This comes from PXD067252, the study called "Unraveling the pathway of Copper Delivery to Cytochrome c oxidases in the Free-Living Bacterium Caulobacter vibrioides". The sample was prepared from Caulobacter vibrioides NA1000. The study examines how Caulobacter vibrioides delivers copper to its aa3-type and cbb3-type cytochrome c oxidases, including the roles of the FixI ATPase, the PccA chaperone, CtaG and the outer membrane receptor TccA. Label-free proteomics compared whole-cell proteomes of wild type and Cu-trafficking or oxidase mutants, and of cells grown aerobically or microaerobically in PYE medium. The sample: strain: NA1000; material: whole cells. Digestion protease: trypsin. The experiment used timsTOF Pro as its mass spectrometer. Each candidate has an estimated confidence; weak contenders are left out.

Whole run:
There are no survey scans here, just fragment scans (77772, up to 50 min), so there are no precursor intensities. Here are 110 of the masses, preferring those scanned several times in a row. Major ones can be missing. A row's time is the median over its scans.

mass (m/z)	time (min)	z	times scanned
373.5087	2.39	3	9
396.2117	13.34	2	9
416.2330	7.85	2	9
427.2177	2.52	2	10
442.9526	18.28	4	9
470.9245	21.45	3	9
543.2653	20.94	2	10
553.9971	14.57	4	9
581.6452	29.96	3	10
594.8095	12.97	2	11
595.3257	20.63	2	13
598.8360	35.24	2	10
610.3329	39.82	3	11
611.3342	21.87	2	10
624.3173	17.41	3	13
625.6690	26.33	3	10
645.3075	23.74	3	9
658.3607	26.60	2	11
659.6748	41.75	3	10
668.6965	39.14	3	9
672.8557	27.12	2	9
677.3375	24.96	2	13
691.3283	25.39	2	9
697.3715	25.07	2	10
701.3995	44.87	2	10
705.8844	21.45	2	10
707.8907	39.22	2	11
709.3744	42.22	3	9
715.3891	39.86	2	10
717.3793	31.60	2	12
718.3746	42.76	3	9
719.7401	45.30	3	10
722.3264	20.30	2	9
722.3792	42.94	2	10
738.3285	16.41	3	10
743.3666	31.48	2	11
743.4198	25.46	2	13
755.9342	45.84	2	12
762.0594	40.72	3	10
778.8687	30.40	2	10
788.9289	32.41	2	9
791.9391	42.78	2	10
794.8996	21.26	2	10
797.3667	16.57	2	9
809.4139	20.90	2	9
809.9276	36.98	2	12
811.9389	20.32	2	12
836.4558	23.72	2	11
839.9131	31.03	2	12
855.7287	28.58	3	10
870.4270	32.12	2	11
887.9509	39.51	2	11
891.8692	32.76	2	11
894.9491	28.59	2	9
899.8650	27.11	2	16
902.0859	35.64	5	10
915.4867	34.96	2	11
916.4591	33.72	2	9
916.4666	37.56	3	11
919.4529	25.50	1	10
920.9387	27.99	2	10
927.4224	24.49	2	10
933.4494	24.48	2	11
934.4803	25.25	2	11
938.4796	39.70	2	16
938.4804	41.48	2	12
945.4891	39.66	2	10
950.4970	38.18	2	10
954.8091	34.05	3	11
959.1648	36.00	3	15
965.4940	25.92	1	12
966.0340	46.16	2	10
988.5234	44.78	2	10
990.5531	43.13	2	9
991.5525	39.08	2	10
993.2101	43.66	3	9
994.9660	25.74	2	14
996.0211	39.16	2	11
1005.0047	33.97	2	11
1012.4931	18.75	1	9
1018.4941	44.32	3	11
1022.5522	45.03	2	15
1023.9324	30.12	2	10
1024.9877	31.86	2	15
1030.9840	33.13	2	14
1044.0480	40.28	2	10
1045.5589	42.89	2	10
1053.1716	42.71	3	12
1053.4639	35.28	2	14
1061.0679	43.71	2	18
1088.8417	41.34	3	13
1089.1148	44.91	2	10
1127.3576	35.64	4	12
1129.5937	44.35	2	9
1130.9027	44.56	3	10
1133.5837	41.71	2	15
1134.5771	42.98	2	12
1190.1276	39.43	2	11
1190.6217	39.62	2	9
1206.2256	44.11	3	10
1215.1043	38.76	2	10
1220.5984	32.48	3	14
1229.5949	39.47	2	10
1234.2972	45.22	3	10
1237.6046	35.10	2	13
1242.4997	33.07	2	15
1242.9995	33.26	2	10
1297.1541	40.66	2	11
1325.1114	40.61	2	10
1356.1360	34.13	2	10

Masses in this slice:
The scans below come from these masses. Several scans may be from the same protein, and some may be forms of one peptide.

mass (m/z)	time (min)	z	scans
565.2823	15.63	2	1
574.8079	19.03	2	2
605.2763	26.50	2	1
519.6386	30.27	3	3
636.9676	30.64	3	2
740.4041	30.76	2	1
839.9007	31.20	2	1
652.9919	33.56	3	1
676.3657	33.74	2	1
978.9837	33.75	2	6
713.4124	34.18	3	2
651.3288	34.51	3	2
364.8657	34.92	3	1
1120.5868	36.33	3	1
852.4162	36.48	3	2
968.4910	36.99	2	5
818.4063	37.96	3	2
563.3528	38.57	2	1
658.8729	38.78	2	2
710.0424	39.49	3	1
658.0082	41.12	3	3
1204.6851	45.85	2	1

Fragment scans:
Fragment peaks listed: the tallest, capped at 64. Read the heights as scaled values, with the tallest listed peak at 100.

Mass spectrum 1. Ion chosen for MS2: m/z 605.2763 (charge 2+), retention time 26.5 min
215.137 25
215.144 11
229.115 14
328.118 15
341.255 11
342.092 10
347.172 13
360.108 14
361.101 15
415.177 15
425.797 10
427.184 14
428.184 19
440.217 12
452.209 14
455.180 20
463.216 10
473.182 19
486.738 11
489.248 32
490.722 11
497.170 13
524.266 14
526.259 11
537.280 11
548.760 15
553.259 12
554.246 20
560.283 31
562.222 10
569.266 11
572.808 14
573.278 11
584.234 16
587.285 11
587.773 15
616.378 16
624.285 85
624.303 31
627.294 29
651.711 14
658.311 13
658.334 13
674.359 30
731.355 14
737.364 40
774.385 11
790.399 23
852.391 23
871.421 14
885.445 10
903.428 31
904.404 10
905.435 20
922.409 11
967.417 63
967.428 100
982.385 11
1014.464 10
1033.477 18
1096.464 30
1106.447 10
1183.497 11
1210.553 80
Candidate: LEDDIAM[Oxidation]C[Carbamidomethyl]VK
Reliability: 0.99
Protein: Nitropropane dioxygenase/trans-enoyl-CoA reductase family protein (CCNA_02457, A0A0H3CC55)
Peaks accounted for:
mz,ion
215.137,a2+
415.177,internal DDIA
455.180,b4-H2O+
473.182,b4+
489.248,y4-CH4SO+
560.283,y5-CH4SO+
573.278,precursor-CH4SO++
624.285,y5+
737.364,y6+
852.391,y7+
967.417,y8+
1096.464,y9+

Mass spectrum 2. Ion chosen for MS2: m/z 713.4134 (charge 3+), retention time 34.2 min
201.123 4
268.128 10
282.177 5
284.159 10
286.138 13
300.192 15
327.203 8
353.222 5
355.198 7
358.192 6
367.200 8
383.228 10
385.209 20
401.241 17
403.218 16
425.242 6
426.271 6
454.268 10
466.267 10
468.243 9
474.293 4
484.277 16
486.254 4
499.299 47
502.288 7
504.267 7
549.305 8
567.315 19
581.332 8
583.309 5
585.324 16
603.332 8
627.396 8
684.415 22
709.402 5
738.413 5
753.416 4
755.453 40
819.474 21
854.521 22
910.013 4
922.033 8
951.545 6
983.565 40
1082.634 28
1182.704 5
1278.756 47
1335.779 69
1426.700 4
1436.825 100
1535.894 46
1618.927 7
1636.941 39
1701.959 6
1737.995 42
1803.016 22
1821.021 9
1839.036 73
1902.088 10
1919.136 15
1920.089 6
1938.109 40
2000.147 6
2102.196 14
Candidate: TVVTTTVTGPVVEVAGKPQVR
Reliability: 0.99
Protein: Cell division protein DipM (dipM, A0A0H3C9Q9)
Peaks accounted for:
mz,ion
201.123,b2+
300.192,b3+
353.222,internal GPVV
355.198,internal VTGP
383.228,b4-H2O+
401.241,b4+
403.218,internal VTTT
425.242,internal PVVE
474.293,a5+
484.277,b5-H2O+
499.299,y4+
502.288,b5+
585.324,b6-H2O+
603.332,b6+
627.396,y5+
684.415,y6+
755.453,y7+
854.521,y8+
983.565,y9+
1082.634,y10+
1278.756,y12+
1335.779,y13+
1436.825,y14+
1535.894,y15+
1618.927,y16-H2O+
1636.941,y16+
1737.995,y17+
1821.021,y18-H2O+
1839.036,y18+
1920.089,y19-H2O+
1938.109,y19+

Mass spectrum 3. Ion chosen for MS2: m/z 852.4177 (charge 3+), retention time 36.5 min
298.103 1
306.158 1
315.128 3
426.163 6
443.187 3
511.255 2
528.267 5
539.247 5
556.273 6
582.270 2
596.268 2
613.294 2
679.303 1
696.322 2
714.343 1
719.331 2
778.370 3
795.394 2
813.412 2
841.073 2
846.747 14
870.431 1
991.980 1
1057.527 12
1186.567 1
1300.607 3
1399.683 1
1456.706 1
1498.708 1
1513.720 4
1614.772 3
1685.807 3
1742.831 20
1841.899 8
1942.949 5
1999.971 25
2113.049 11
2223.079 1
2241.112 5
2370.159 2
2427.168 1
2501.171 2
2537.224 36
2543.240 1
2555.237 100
Candidate: QGEQLGTVGATGGVNEPQLHFEMR
Reliability: 0.99
Protein: Cell division protein DipM (dipM, A0A0H3C9Q9)
Peaks accounted for:
mz,ion
298.103,b3-NH3+
306.158,y2+
315.128,b3+
426.163,b4-NH3+
443.187,b4+
539.247,b5-NH3+
556.273,b5+
582.270,y4+
596.268,b6-NH3+
613.294,b6+
714.343,b7+
719.331,y5+
795.394,b8-H2O+
813.412,b8+
846.747,precursor-NH3+++
870.431,b9+
991.980,y19-NH3++
1057.527,y8+
1186.567,y9+
1300.607,y10+
1399.683,y11+
1456.706,y12+
1498.708,b16+
1513.720,y13+
1614.772,y14+
1685.807,y15+
1742.831,y16+
1841.899,y17+
1942.949,y18+
1999.971,y19+
2113.049,y20+
2223.079,y21-H2O+
2241.112,y21+
2370.159,y22+
2427.168,y23+
2555.237,precursor+

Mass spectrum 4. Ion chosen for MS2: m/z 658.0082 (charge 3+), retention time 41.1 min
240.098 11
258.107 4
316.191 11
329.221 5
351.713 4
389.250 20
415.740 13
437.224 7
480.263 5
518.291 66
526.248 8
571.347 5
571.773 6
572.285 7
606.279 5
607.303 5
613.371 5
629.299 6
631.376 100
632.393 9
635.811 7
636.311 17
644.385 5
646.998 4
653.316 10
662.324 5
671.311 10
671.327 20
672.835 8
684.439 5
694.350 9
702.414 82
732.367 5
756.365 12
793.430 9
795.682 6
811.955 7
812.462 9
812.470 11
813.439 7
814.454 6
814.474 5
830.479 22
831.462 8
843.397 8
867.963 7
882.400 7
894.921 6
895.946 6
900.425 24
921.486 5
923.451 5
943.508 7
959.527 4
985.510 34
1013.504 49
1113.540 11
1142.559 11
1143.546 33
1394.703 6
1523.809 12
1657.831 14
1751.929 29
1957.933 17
Candidate: GYEVAHVSGLEQALETLR
Reliability: 0.99
Protein: Two-component response regulator protein (CCNA_01845, A0A0H3C8Y0)
Peaks accounted for:
mz,ion
240.098,internal EQ-H2O
258.107,internal EQ
316.191,y5++
351.713,y6++
389.250,y3+
415.740,y7++
480.263,y8++
518.291,y4+
571.773,b11++
613.371,y5-H2O+
631.376,y5+
635.811,b12++
662.324,b13-H2O++
671.327,b13++
702.414,y6+
756.365,b7+
811.955,y15++
812.462,y7-H2O+
813.439,y7-NH3+
830.479,y7+
843.397,b8+
867.963,y16-NH3++
882.400,b9-H2O+
900.425,b9+
959.527,y8+
985.510,a10+
1013.504,b10+
1142.559,b11+
1523.809,y14+
1751.929,y16+

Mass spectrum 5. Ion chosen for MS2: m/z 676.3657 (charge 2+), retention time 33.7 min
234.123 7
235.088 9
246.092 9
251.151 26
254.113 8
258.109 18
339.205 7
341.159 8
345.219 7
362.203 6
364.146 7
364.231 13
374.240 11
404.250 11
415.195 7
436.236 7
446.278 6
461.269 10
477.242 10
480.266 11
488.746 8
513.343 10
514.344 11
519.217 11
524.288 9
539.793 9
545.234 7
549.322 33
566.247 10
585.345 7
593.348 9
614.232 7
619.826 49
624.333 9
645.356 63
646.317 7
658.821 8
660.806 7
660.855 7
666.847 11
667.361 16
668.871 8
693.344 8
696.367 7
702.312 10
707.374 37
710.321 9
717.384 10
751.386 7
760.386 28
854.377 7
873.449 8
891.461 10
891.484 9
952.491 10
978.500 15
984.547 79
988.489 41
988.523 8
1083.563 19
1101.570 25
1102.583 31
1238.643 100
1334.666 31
Candidate: IHIDIDPSSINK
Reliability: 0.99
Protein: Acetolactate synthase (CCNA_02185, A0A0H3CA17)
Peaks accounted for:
mz,ion
251.151,b2+
364.231,b3+
374.240,y3+
461.269,y4+
619.826,y11++
645.356,y6+
667.361,precursor-H2O++
707.374,b6+
760.386,y7+
873.449,b8-H2O+
891.461,b8+
978.500,b9+
988.489,y9+
1083.563,y10-H2O+
1101.570,y10+
1238.643,y11+

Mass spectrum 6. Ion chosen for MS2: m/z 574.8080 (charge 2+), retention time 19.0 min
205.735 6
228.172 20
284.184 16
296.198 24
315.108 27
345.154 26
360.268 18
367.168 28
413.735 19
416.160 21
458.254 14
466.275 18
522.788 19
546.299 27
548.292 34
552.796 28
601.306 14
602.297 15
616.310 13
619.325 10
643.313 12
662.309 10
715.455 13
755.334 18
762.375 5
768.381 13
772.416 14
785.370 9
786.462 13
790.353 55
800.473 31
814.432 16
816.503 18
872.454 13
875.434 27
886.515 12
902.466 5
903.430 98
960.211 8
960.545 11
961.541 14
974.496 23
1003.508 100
Candidate: GMGSTRAELVK
Reliability: 0.99
Protein: Cell division protein DipM (dipM, A0A0H3C9Q9)
Peaks accounted for:
mz,ion
228.172,y2-H2O+
315.108,b4-H2O+
416.160,b5-H2O+
546.299,y10++
715.455,y6+
790.353,b8+
816.503,y7+
886.515,y8-NH3+
903.430,b9+
960.545,y9+

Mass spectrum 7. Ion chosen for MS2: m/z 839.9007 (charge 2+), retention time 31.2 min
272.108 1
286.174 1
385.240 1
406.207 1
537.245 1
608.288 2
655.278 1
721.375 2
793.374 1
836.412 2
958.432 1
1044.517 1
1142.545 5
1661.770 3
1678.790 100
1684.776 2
Candidate: TNNRLEDDIAMC[Carbamidomethyl]VK
Reliability: 0.90
Protein: Nitropropane dioxygenase/trans-enoyl-CoA reductase family protein (CCNA_02457, A0A0H3CC55)
Peaks accounted for:
mz,ion
406.207,y3+
537.245,y4+
608.288,y5+
721.375,y6+
836.412,y7+
958.432,b8+
1142.545,b10+
1678.790,precursor+

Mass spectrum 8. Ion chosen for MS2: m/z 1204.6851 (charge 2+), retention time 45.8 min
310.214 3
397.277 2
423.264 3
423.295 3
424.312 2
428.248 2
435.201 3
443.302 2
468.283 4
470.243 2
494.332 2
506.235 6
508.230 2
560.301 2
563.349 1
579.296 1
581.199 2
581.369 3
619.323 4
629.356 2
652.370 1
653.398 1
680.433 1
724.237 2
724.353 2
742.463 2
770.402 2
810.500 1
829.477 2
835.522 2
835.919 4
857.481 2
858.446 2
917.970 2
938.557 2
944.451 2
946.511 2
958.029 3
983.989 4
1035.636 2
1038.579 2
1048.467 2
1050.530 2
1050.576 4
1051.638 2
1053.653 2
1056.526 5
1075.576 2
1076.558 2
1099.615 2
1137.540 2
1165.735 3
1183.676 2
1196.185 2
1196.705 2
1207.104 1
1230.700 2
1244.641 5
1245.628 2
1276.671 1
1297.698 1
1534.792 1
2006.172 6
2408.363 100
Candidate: LPVIASPLFIISNPDLVIAQC[Carbamidomethyl]K
Reliability: 0.99
Protein: Nitropropane dioxygenase/trans-enoyl-CoA reductase family protein (CCNA_02457, A0A0H3CC55)
Peaks accounted for:
mz,ion
310.214,b3+
423.295,b4+
435.201,y3+
494.332,b5+
506.235,y4+
563.349,b6-H2O+
581.369,b6+
619.323,y5+
857.481,y15-NH3++
938.557,b9+
946.511,y8+
958.029,y17++
1051.638,b10+
1099.615,y20++
1196.185,precursor-NH3++
1244.641,y11+
2408.363,precursor+

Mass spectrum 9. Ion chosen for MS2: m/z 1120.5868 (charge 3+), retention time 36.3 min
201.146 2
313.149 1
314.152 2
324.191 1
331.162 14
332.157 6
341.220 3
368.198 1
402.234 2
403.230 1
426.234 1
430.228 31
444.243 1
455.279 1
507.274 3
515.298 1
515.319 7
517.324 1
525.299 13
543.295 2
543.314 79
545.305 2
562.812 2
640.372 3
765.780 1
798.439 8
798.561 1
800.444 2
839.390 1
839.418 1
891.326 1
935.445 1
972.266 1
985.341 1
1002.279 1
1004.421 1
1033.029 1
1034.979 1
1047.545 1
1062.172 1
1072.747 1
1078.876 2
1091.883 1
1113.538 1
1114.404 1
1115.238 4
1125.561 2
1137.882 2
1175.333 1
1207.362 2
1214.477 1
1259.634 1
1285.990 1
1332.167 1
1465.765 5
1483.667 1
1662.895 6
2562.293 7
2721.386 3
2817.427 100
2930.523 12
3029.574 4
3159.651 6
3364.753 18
Candidate: TTQVIPGTPATMVAEAEPAPATTRPATPAATPSR
Reliability: 0.60
Protein: Cell division protein DipM (dipM, A0A0H3C9Q9), if the peptide is right
Peaks accounted for:
mz,ion
313.149,b3-H2O+
331.162,b3+
341.220,internal QVI
402.234,a4+
430.228,b4+
515.319,a5+
525.299,b5-H2O+
543.314,b5+
562.812,y11++
640.372,b6+
798.439,b8+
1332.167,y27++
1465.765,y30++
1662.895,y17+
2562.293,y26+
2817.427,y29+
2930.523,y30+
3029.574,y31+

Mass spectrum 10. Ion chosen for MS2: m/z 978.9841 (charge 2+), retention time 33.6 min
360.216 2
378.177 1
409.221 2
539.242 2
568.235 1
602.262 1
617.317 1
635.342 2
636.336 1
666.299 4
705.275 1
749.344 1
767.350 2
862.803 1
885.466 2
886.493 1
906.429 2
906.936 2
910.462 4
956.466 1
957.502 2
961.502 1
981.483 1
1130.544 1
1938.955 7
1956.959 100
Candidate: HADGWVTAYAHLSSTNVK
Reliability: 0.90
Protein: Cell division protein DipM (dipM, A0A0H3C9Q9)
Peaks accounted for:
mz,ion
617.317,y6-H2O+
635.342,y6+
666.299,b6+
749.344,b7-H2O+
767.350,b7+
885.466,y8+
910.462,y17++
1956.959,precursor+

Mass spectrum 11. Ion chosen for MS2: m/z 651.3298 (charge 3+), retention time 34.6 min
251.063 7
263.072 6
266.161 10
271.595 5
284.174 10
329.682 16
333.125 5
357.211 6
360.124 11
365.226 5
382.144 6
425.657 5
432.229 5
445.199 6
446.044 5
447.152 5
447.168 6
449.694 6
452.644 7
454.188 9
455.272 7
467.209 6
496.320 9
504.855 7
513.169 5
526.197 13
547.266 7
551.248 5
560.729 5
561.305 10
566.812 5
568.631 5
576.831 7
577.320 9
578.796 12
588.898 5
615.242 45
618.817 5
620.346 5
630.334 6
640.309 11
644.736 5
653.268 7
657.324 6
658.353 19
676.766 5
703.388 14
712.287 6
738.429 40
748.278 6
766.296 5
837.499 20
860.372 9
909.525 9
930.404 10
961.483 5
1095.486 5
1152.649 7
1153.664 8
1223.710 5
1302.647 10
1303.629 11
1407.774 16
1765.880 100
Candidate: ANPDM[Oxidation]PSAPFAVNQIVHK
Reliability: 0.90
Protein: Nitropropane dioxygenase/trans-enoyl-CoA reductase family protein (CCNA_02457, A0A0H3CC55)
Peaks accounted for:
mz,ion
266.161,y2-H2O+
284.174,y2+
496.320,y4+
576.831,y10++
738.429,y6+
837.499,y7+
1152.649,y10+
1223.710,y11+
1407.774,y13+

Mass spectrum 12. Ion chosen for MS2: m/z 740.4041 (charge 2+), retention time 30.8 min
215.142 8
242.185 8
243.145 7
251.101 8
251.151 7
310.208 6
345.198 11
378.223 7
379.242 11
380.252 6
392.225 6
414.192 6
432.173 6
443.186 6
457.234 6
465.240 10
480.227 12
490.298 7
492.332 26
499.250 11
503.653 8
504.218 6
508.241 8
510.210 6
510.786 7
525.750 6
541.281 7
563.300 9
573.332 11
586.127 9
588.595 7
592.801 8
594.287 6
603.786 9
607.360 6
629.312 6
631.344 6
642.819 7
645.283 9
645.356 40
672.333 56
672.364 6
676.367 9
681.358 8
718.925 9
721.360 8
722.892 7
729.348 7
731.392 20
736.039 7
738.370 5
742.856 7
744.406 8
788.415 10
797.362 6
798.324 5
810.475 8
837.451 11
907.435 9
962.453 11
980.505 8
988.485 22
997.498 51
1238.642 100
Against scan 5, the neutral mass is about 128.08 Da heavier. Recurring here: that scan's y6+, y9+ and y11+.
Candidate: KIHIDIDPSSINK
Reliability: 0.90
Protein: Acetolactate synthase (CCNA_02185, A0A0H3CA17)
Peaks accounted for:
mz,ion
242.185,b2+
243.145,y2-H2O+
379.242,b3+
492.332,b4+
499.250,internal PSSIN
607.360,b5+
645.356,y6+
676.367,y12++
731.392,precursor-H2O++
988.485,y9+
1238.642,y11+

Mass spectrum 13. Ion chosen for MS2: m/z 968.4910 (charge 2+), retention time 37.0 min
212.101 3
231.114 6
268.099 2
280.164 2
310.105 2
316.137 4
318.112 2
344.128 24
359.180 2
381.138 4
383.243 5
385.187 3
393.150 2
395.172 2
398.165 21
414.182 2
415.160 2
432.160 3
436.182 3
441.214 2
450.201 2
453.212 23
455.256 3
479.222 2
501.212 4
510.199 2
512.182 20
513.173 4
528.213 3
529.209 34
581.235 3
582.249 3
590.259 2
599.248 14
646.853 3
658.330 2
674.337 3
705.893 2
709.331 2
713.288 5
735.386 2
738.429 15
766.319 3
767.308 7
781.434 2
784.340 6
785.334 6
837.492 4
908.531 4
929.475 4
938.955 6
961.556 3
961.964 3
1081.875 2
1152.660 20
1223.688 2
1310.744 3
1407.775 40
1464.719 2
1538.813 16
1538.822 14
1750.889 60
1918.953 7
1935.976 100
Compared with scan 11, this peptide measures about 16.00 Da lighter. Recurring here: scan 11's y6+, y7+, y10+, y11+ and y13+.
Candidate: ANPDMPSAPFAVNQIVHK
Reliability: 0.99
Protein: Nitropropane dioxygenase/trans-enoyl-CoA reductase family protein (CCNA_02457, A0A0H3CC55)
Peaks accounted for:
mz,ion
212.101,internal NP
344.128,internal PDM
381.138,b4-NH3+
383.243,y3+
398.165,b4+
501.212,a5+
512.182,b5-NH3+
528.213,internal PDMPS
529.209,b5+
599.248,internal PDMPSA
646.853,y12-H2O++
713.288,b7+
738.429,y6+
766.319,b8-H2O+
767.308,b8-NH3+
784.340,b8+
837.492,y7+
908.531,y8+
1152.660,y10+
1223.688,y11+
1310.744,y12+
1407.775,y13+
1538.813,y14+
1750.889,y16+
1935.976,precursor+

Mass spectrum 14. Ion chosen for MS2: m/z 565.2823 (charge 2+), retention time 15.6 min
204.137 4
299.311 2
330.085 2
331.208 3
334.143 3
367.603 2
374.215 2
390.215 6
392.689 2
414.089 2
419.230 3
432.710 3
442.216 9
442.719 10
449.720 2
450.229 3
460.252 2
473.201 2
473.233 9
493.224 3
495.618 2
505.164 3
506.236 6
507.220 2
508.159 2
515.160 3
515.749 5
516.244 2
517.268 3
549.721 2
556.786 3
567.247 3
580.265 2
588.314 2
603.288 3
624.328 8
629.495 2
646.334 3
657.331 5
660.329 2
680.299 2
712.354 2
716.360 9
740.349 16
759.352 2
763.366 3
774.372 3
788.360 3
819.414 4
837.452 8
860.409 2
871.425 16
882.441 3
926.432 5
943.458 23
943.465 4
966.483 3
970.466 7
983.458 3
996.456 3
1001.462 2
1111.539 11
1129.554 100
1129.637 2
Candidate: YEGRPHWGK
Reliability: 0.99
Protein: FAD-linked oxidoreductase (CCNA_01277, A0A0H3C651)
Peaks accounted for:
mz,ion
204.137,y2+
390.215,y3+
419.230,y7++
506.236,b4+
603.288,b5+
624.328,y5+
712.354,a6+
740.349,b6+
837.452,y7+
926.432,b7+
966.483,y8+
983.458,b8+
1129.554,precursor+

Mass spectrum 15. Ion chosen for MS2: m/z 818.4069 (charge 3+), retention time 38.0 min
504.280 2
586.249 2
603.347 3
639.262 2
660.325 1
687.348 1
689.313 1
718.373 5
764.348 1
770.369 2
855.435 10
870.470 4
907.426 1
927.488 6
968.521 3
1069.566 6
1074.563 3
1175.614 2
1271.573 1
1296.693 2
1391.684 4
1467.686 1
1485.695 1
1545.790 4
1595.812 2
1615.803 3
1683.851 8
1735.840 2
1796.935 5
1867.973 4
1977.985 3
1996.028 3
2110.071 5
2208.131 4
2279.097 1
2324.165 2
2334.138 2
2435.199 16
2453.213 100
Candidate: EDVNQAIHSYGGITLHDVITDR
Reliability: 0.99
Protein: Nitropropane dioxygenase/trans-enoyl-CoA reductase family protein (CCNA_02457, A0A0H3CC55)
Peaks accounted for:
mz,ion
504.280,y4+
586.249,b5+
603.347,y5+
718.373,y6+
770.369,b7+
855.435,y7+
907.426,b8+
968.521,y8+
1069.566,y9+
1271.573,b12+
1296.693,y12+
1467.686,b14-H2O+
1485.695,b14+
1683.851,y15+
1735.840,b16+
1796.935,y16+
1867.973,y17+
1996.028,y18+
2110.071,y19+
2279.097,b21+
2324.165,y21+
2453.213,precursor+
Likely co-fragmented peptide: IETDTFGPIEVAADR/2 at m/z 817.41, with b7+ 764.348, y8+ 870.470, y9+ 927.488, y10+ 1074.563, y11+ 1175.614, y13+ 1391.684

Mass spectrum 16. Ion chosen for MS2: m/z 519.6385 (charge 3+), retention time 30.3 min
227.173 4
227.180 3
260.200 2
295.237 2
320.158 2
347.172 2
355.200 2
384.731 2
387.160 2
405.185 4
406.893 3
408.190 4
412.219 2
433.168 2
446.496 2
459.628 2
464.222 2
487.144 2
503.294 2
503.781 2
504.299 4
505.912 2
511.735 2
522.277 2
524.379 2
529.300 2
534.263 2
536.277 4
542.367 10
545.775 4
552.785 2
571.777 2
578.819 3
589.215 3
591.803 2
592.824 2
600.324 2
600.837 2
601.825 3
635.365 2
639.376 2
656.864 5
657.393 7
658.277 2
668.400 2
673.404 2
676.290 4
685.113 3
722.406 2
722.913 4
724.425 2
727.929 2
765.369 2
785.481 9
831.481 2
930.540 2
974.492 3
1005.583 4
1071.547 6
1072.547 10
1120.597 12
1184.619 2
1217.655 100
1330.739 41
Candidate: LLLPDGYKDKGPIK
Reliability: 0.99
Protein: Cell division protein DipM (dipM, A0A0H3C9Q9)
Peaks accounted for:
mz,ion
227.173,b2+
260.200,y2+
384.731,y7-NH3++
503.294,y9++
542.367,y5+
600.324,y11-H2O++
600.837,b11++
639.376,y6-H2O+
656.864,y12-H2O++
657.393,y6+
676.290,internal PDGYKD
722.406,y13++
785.481,y7+
930.540,y8-H2O+
1005.583,y9+
1120.597,y10+
1217.655,y11+
1330.739,y12+

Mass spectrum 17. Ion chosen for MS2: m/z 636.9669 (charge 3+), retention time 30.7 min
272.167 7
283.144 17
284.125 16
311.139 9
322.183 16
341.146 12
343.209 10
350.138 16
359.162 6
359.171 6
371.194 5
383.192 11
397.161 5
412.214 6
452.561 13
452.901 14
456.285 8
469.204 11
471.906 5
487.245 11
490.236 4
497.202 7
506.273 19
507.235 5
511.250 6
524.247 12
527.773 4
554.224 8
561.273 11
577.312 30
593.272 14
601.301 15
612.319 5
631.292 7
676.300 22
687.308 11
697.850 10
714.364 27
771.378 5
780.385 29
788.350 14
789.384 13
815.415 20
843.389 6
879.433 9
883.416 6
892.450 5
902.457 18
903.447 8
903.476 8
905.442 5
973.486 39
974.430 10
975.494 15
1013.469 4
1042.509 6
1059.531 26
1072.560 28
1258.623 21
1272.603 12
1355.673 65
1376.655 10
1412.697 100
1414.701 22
Candidate: GEYFGPGEVASTHAYAPR
Reliability: 0.99
Protein: Acetolactate synthase (CCNA_02185, A0A0H3CA17)
Peaks accounted for:
mz,ion
272.167,y2+
283.144,internal YF-CO
284.125,internal PGE
311.139,internal YF
341.146,internal GPGE
343.209,y3+
350.138,b3+
359.171,internal FGPG
383.192,internal PGEV
487.245,y9++
497.202,b4+
506.273,y4+
527.773,y10-H2O++
554.224,b5+
577.312,y5+
601.301,y11++
631.292,precursor-NH3+++
697.850,y14-H2O++
714.364,y6+
771.378,y15-H2O++
780.385,y15++
815.415,y7+
902.457,y8+
973.486,y9+
1072.560,y10+
1258.623,y12+
1355.673,y13+
1412.697,y14+
Likely co-fragmented peptide: LAGELLDASNNR/2 at m/z 636.83, with b4+ 371.194, y4+ 490.236, y5+ 561.273, y6+ 676.300, y7+ 789.384

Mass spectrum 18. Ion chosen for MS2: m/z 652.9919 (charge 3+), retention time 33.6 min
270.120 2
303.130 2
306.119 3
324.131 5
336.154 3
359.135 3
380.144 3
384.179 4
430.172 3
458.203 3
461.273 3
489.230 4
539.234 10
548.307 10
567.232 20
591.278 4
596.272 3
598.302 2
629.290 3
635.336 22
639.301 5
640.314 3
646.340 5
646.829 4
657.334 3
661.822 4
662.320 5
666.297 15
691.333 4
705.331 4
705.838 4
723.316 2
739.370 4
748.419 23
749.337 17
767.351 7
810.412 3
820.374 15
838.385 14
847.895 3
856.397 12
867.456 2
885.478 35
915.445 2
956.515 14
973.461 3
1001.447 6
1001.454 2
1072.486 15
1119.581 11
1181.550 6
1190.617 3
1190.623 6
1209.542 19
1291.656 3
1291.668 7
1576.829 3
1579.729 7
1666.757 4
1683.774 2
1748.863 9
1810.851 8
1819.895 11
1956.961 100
Same neutral mass as scan 10, in a different charge state and at about the same time. Shared peaks include scan 10's b6+, b7+, y6+ and y8+.
Candidate: HADGWVTAYAHLSSTNVK
Reliability: 0.99
Protein: Cell division protein DipM (dipM, A0A0H3C9Q9)
Peaks accounted for:
mz,ion
303.130,internal STN
306.119,b3-H2O+
324.131,b3+
336.154,internal TAY
359.135,internal DGW
384.179,b7++
430.172,internal ADGW
458.203,internal DGWV
461.273,y4+
539.234,a5+
548.307,y5+
567.232,b5+
596.272,b11-H2O++
635.336,y6+
646.340,y12++
661.822,b12++
662.320,b12++ 13C
666.297,b6+
705.331,b13++
705.838,b13++ 13C
748.419,y7+
749.337,b7-H2O+
767.351,b7+
820.374,b8-H2O+
838.385,b8+
847.895,b16-NH3++
856.397,b16++
885.478,y8+
956.515,y9+
1001.447,b9+
1072.486,b10+
1119.581,y10+
1181.550,a11+
1190.617,y11+
1209.542,b11+
1291.668,y12+
1576.829,y14+
1579.729,b15-H2O+
1748.863,y16+
1810.851,b17+
1819.895,y17+
1956.961,precursor+

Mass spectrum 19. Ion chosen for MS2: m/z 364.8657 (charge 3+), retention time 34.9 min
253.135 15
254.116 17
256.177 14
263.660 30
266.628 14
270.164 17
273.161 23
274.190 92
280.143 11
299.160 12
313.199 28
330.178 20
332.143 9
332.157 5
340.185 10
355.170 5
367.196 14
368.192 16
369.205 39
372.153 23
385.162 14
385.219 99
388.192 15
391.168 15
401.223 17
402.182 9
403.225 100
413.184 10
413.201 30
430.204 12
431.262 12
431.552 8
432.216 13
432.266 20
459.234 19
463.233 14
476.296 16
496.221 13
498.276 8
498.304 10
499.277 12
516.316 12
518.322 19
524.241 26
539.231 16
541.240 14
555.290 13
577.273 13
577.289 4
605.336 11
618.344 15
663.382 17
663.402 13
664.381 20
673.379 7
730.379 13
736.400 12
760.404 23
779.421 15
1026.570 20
Candidate: WKDFLEVR
Reliability: 0.95
Protein: FAD-linked oxidoreductase (CCNA_01277, A0A0H3C651)
Peaks accounted for:
mz,ion
256.177,y2-H2O+
274.190,y2+
385.219,y3-H2O+
403.225,y3+
413.184,b3-NH3+
430.204,b3+
498.304,y4-H2O+
516.316,y4+
577.273,b4+
663.382,y5+
760.404,y6-H2O+

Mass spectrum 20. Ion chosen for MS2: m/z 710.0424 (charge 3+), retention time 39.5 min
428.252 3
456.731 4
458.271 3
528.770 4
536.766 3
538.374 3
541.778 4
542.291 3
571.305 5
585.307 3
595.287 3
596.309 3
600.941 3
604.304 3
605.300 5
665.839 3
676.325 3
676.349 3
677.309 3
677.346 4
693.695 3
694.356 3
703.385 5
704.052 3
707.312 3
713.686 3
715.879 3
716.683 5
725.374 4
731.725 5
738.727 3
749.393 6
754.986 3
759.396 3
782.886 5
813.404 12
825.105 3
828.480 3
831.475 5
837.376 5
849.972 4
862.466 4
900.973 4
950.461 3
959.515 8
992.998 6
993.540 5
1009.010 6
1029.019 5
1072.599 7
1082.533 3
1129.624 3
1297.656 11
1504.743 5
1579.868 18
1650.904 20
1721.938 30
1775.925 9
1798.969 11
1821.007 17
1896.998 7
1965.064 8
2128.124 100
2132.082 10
Candidate: RGYEVAHVSGLEQALETLR
Reliability: 0.90
Protein: Two-component response regulator protein (CCNA_01845, A0A0H3C8Y0)
Peaks accounted for:
mz,ion
456.731,b8++
528.770,b10++
585.307,b11++
605.300,b5+
676.349,b6+
704.052,precursor-H2O+++
813.404,b7+
959.515,y8+
1072.599,y9+
1129.624,y10+
1896.998,y17-H2O+
2128.124,precursor+

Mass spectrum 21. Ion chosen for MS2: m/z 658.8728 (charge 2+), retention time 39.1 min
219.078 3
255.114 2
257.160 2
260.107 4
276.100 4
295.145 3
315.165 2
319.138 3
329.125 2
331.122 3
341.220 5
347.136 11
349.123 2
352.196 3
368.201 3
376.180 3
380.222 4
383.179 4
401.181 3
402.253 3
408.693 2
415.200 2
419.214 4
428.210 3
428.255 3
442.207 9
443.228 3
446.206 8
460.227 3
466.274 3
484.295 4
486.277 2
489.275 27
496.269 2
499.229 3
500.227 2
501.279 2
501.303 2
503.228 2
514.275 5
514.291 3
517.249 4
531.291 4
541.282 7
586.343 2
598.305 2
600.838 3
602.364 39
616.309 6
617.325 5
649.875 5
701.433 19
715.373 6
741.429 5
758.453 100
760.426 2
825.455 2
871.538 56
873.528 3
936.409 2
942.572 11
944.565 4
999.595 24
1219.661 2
Candidate: VSMGALGVISQVR
Reliability: 0.99
Protein: FAD-linked oxidoreductase (CCNA_01277, A0A0H3C651)
Peaks accounted for:
mz,ion
219.078,internal SM
257.160,y2-NH3+
260.107,internal MGA
276.100,internal SMG
315.165,internal SQV
341.220,internal ALGV
347.136,internal SMGA
402.253,y3+
446.206,b5+
489.275,y4+
541.282,b6-H2O+
598.305,b7-H2O+
602.364,y5+
616.309,b7+
649.875,precursor-H2O++
701.433,y6+
715.373,b8+
741.429,y7-NH3+
758.453,y7+
871.538,y8+
942.572,y9+
999.595,y10+

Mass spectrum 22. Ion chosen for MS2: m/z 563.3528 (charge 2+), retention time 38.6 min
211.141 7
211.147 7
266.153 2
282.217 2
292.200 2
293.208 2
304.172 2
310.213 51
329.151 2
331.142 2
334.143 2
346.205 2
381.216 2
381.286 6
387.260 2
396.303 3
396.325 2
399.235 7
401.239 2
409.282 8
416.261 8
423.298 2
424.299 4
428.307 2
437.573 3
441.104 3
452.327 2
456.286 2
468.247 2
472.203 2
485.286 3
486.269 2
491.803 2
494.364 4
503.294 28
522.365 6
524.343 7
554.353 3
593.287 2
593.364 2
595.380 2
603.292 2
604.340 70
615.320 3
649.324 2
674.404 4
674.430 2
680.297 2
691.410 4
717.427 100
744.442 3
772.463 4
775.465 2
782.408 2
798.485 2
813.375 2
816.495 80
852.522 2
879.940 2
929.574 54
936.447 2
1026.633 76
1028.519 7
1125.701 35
Candidate: VPLVITSLGAR
Reliability: 0.99
Protein: Nitropropane dioxygenase/trans-enoyl-CoA reductase family protein (CCNA_02457, A0A0H3CC55)
Peaks accounted for:
mz,ion
282.217,a3+
292.200,b3-H2O+
310.213,b3+
381.286,a4+
399.235,y4-NH3+
401.239,internal VITS
409.282,b4+
416.261,y4+
423.298,internal PLVI
456.286,y9-H2O++
485.286,y5-H2O+
486.269,y5-NH3+
503.294,y5+
522.365,b5+
524.343,internal PLVIT
554.353,precursor-H2O++
604.340,y6+
717.427,y7+
798.485,y8-H2O+
816.495,y8+
929.574,y9+
1026.633,y10+
1125.701,precursor+

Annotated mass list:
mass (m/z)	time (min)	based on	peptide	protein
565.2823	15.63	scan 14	YEGRPHWGK	FAD-linked oxidoreductase (A0A0H3C651)
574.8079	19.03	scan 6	GMGSTRAELVK	dipM
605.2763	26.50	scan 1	LEDDIAM[Oxidation]C[Carbamidomethyl]VK	Nitropropane dioxygenase/trans-enoyl-CoA reductase family protein (A0A0H3CC55)
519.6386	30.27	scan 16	LLLPDGYKDKGPIK	dipM
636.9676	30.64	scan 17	GEYFGPGEVASTHAYAPR	Acetolactate synthase (A0A0H3CA17)
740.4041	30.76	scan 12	KIHIDIDPSSINK	Acetolactate synthase (A0A0H3CA17)
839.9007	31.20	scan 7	TNNRLEDDIAMC[Carbamidomethyl]VK	Nitropropane dioxygenase/trans-enoyl-CoA reductase family protein (A0A0H3CC55)
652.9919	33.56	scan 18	HADGWVTAYAHLSSTNVK	dipM
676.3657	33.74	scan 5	IHIDIDPSSINK	Acetolactate synthase (A0A0H3CA17)
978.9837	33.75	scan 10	HADGWVTAYAHLSSTNVK	dipM
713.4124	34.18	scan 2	TVVTTTVTGPVVEVAGKPQVR	dipM
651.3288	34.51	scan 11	ANPDM[Oxidation]PSAPFAVNQIVHK	Nitropropane dioxygenase/trans-enoyl-CoA reductase family protein (A0A0H3CC55)
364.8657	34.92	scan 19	WKDFLEVR	FAD-linked oxidoreductase (A0A0H3C651)
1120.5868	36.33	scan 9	TTQVIPGTPATMVAEAEPAPATTRPATPAATPSR (uncertain)	dipM, if the peptide is right
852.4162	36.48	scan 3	QGEQLGTVGATGGVNEPQLHFEMR	dipM
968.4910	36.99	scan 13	ANPDMPSAPFAVNQIVHK	Nitropropane dioxygenase/trans-enoyl-CoA reductase family protein (A0A0H3CC55)
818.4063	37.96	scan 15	EDVNQAIHSYGGITLHDVITDR	Nitropropane dioxygenase/trans-enoyl-CoA reductase family protein (A0A0H3CC55)
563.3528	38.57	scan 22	VPLVITSLGAR	Nitropropane dioxygenase/trans-enoyl-CoA reductase family protein (A0A0H3CC55)
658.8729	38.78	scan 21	VSMGALGVISQVR	FAD-linked oxidoreductase (A0A0H3C651)
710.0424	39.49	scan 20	RGYEVAHVSGLEQALETLR	Two-component response regulator protein (A0A0H3C8Y0)
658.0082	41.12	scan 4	GYEVAHVSGLEQALETLR	Two-component response regulator protein (A0A0H3C8Y0)
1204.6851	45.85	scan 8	LPVIASPLFIISNPDLVIAQC[Carbamidomethyl]K	Nitropropane dioxygenase/trans-enoyl-CoA reductase family protein (A0A0H3CC55)

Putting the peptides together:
- Scans 1, 7, 8, 11, 13, 15 and 22: 6 peptides of Nitropropane dioxygenase/trans-enoyl-CoA reductase family protein (CCNA_02457, A0A0H3CC55). These scans cover residues 13-34, 69-100 and 103-135 of its 335 residues.
- Scans 2, 3, 6, 10, 16 and 18: 5 peptides of Cell division protein DipM (dipM, A0A0H3C9Q9). These scans cover residues 103-123, 137-147, 213-226, 542-559 and 566-589 of its 609 residues. Scan 9 may belong here too.
- Scans 4 and 20: 2 peptides of Two-component response regulator protein (CCNA_01845, A0A0H3C8Y0). These scans cover residues 27-45 of its 177 residues.
- Scans 5, 12 and 17: 3 peptides of Acetolactate synthase (CCNA_02185, A0A0H3CA17). These scans cover residues 186-203 and 317-329 of its 601 residues.
- Scans 14, 19 and 21: 3 peptides of FAD-linked oxidoreductase (CCNA_01277, A0A0H3C651). These scans cover residues 204-216, 416-424 and 440-447 of its 468 residues.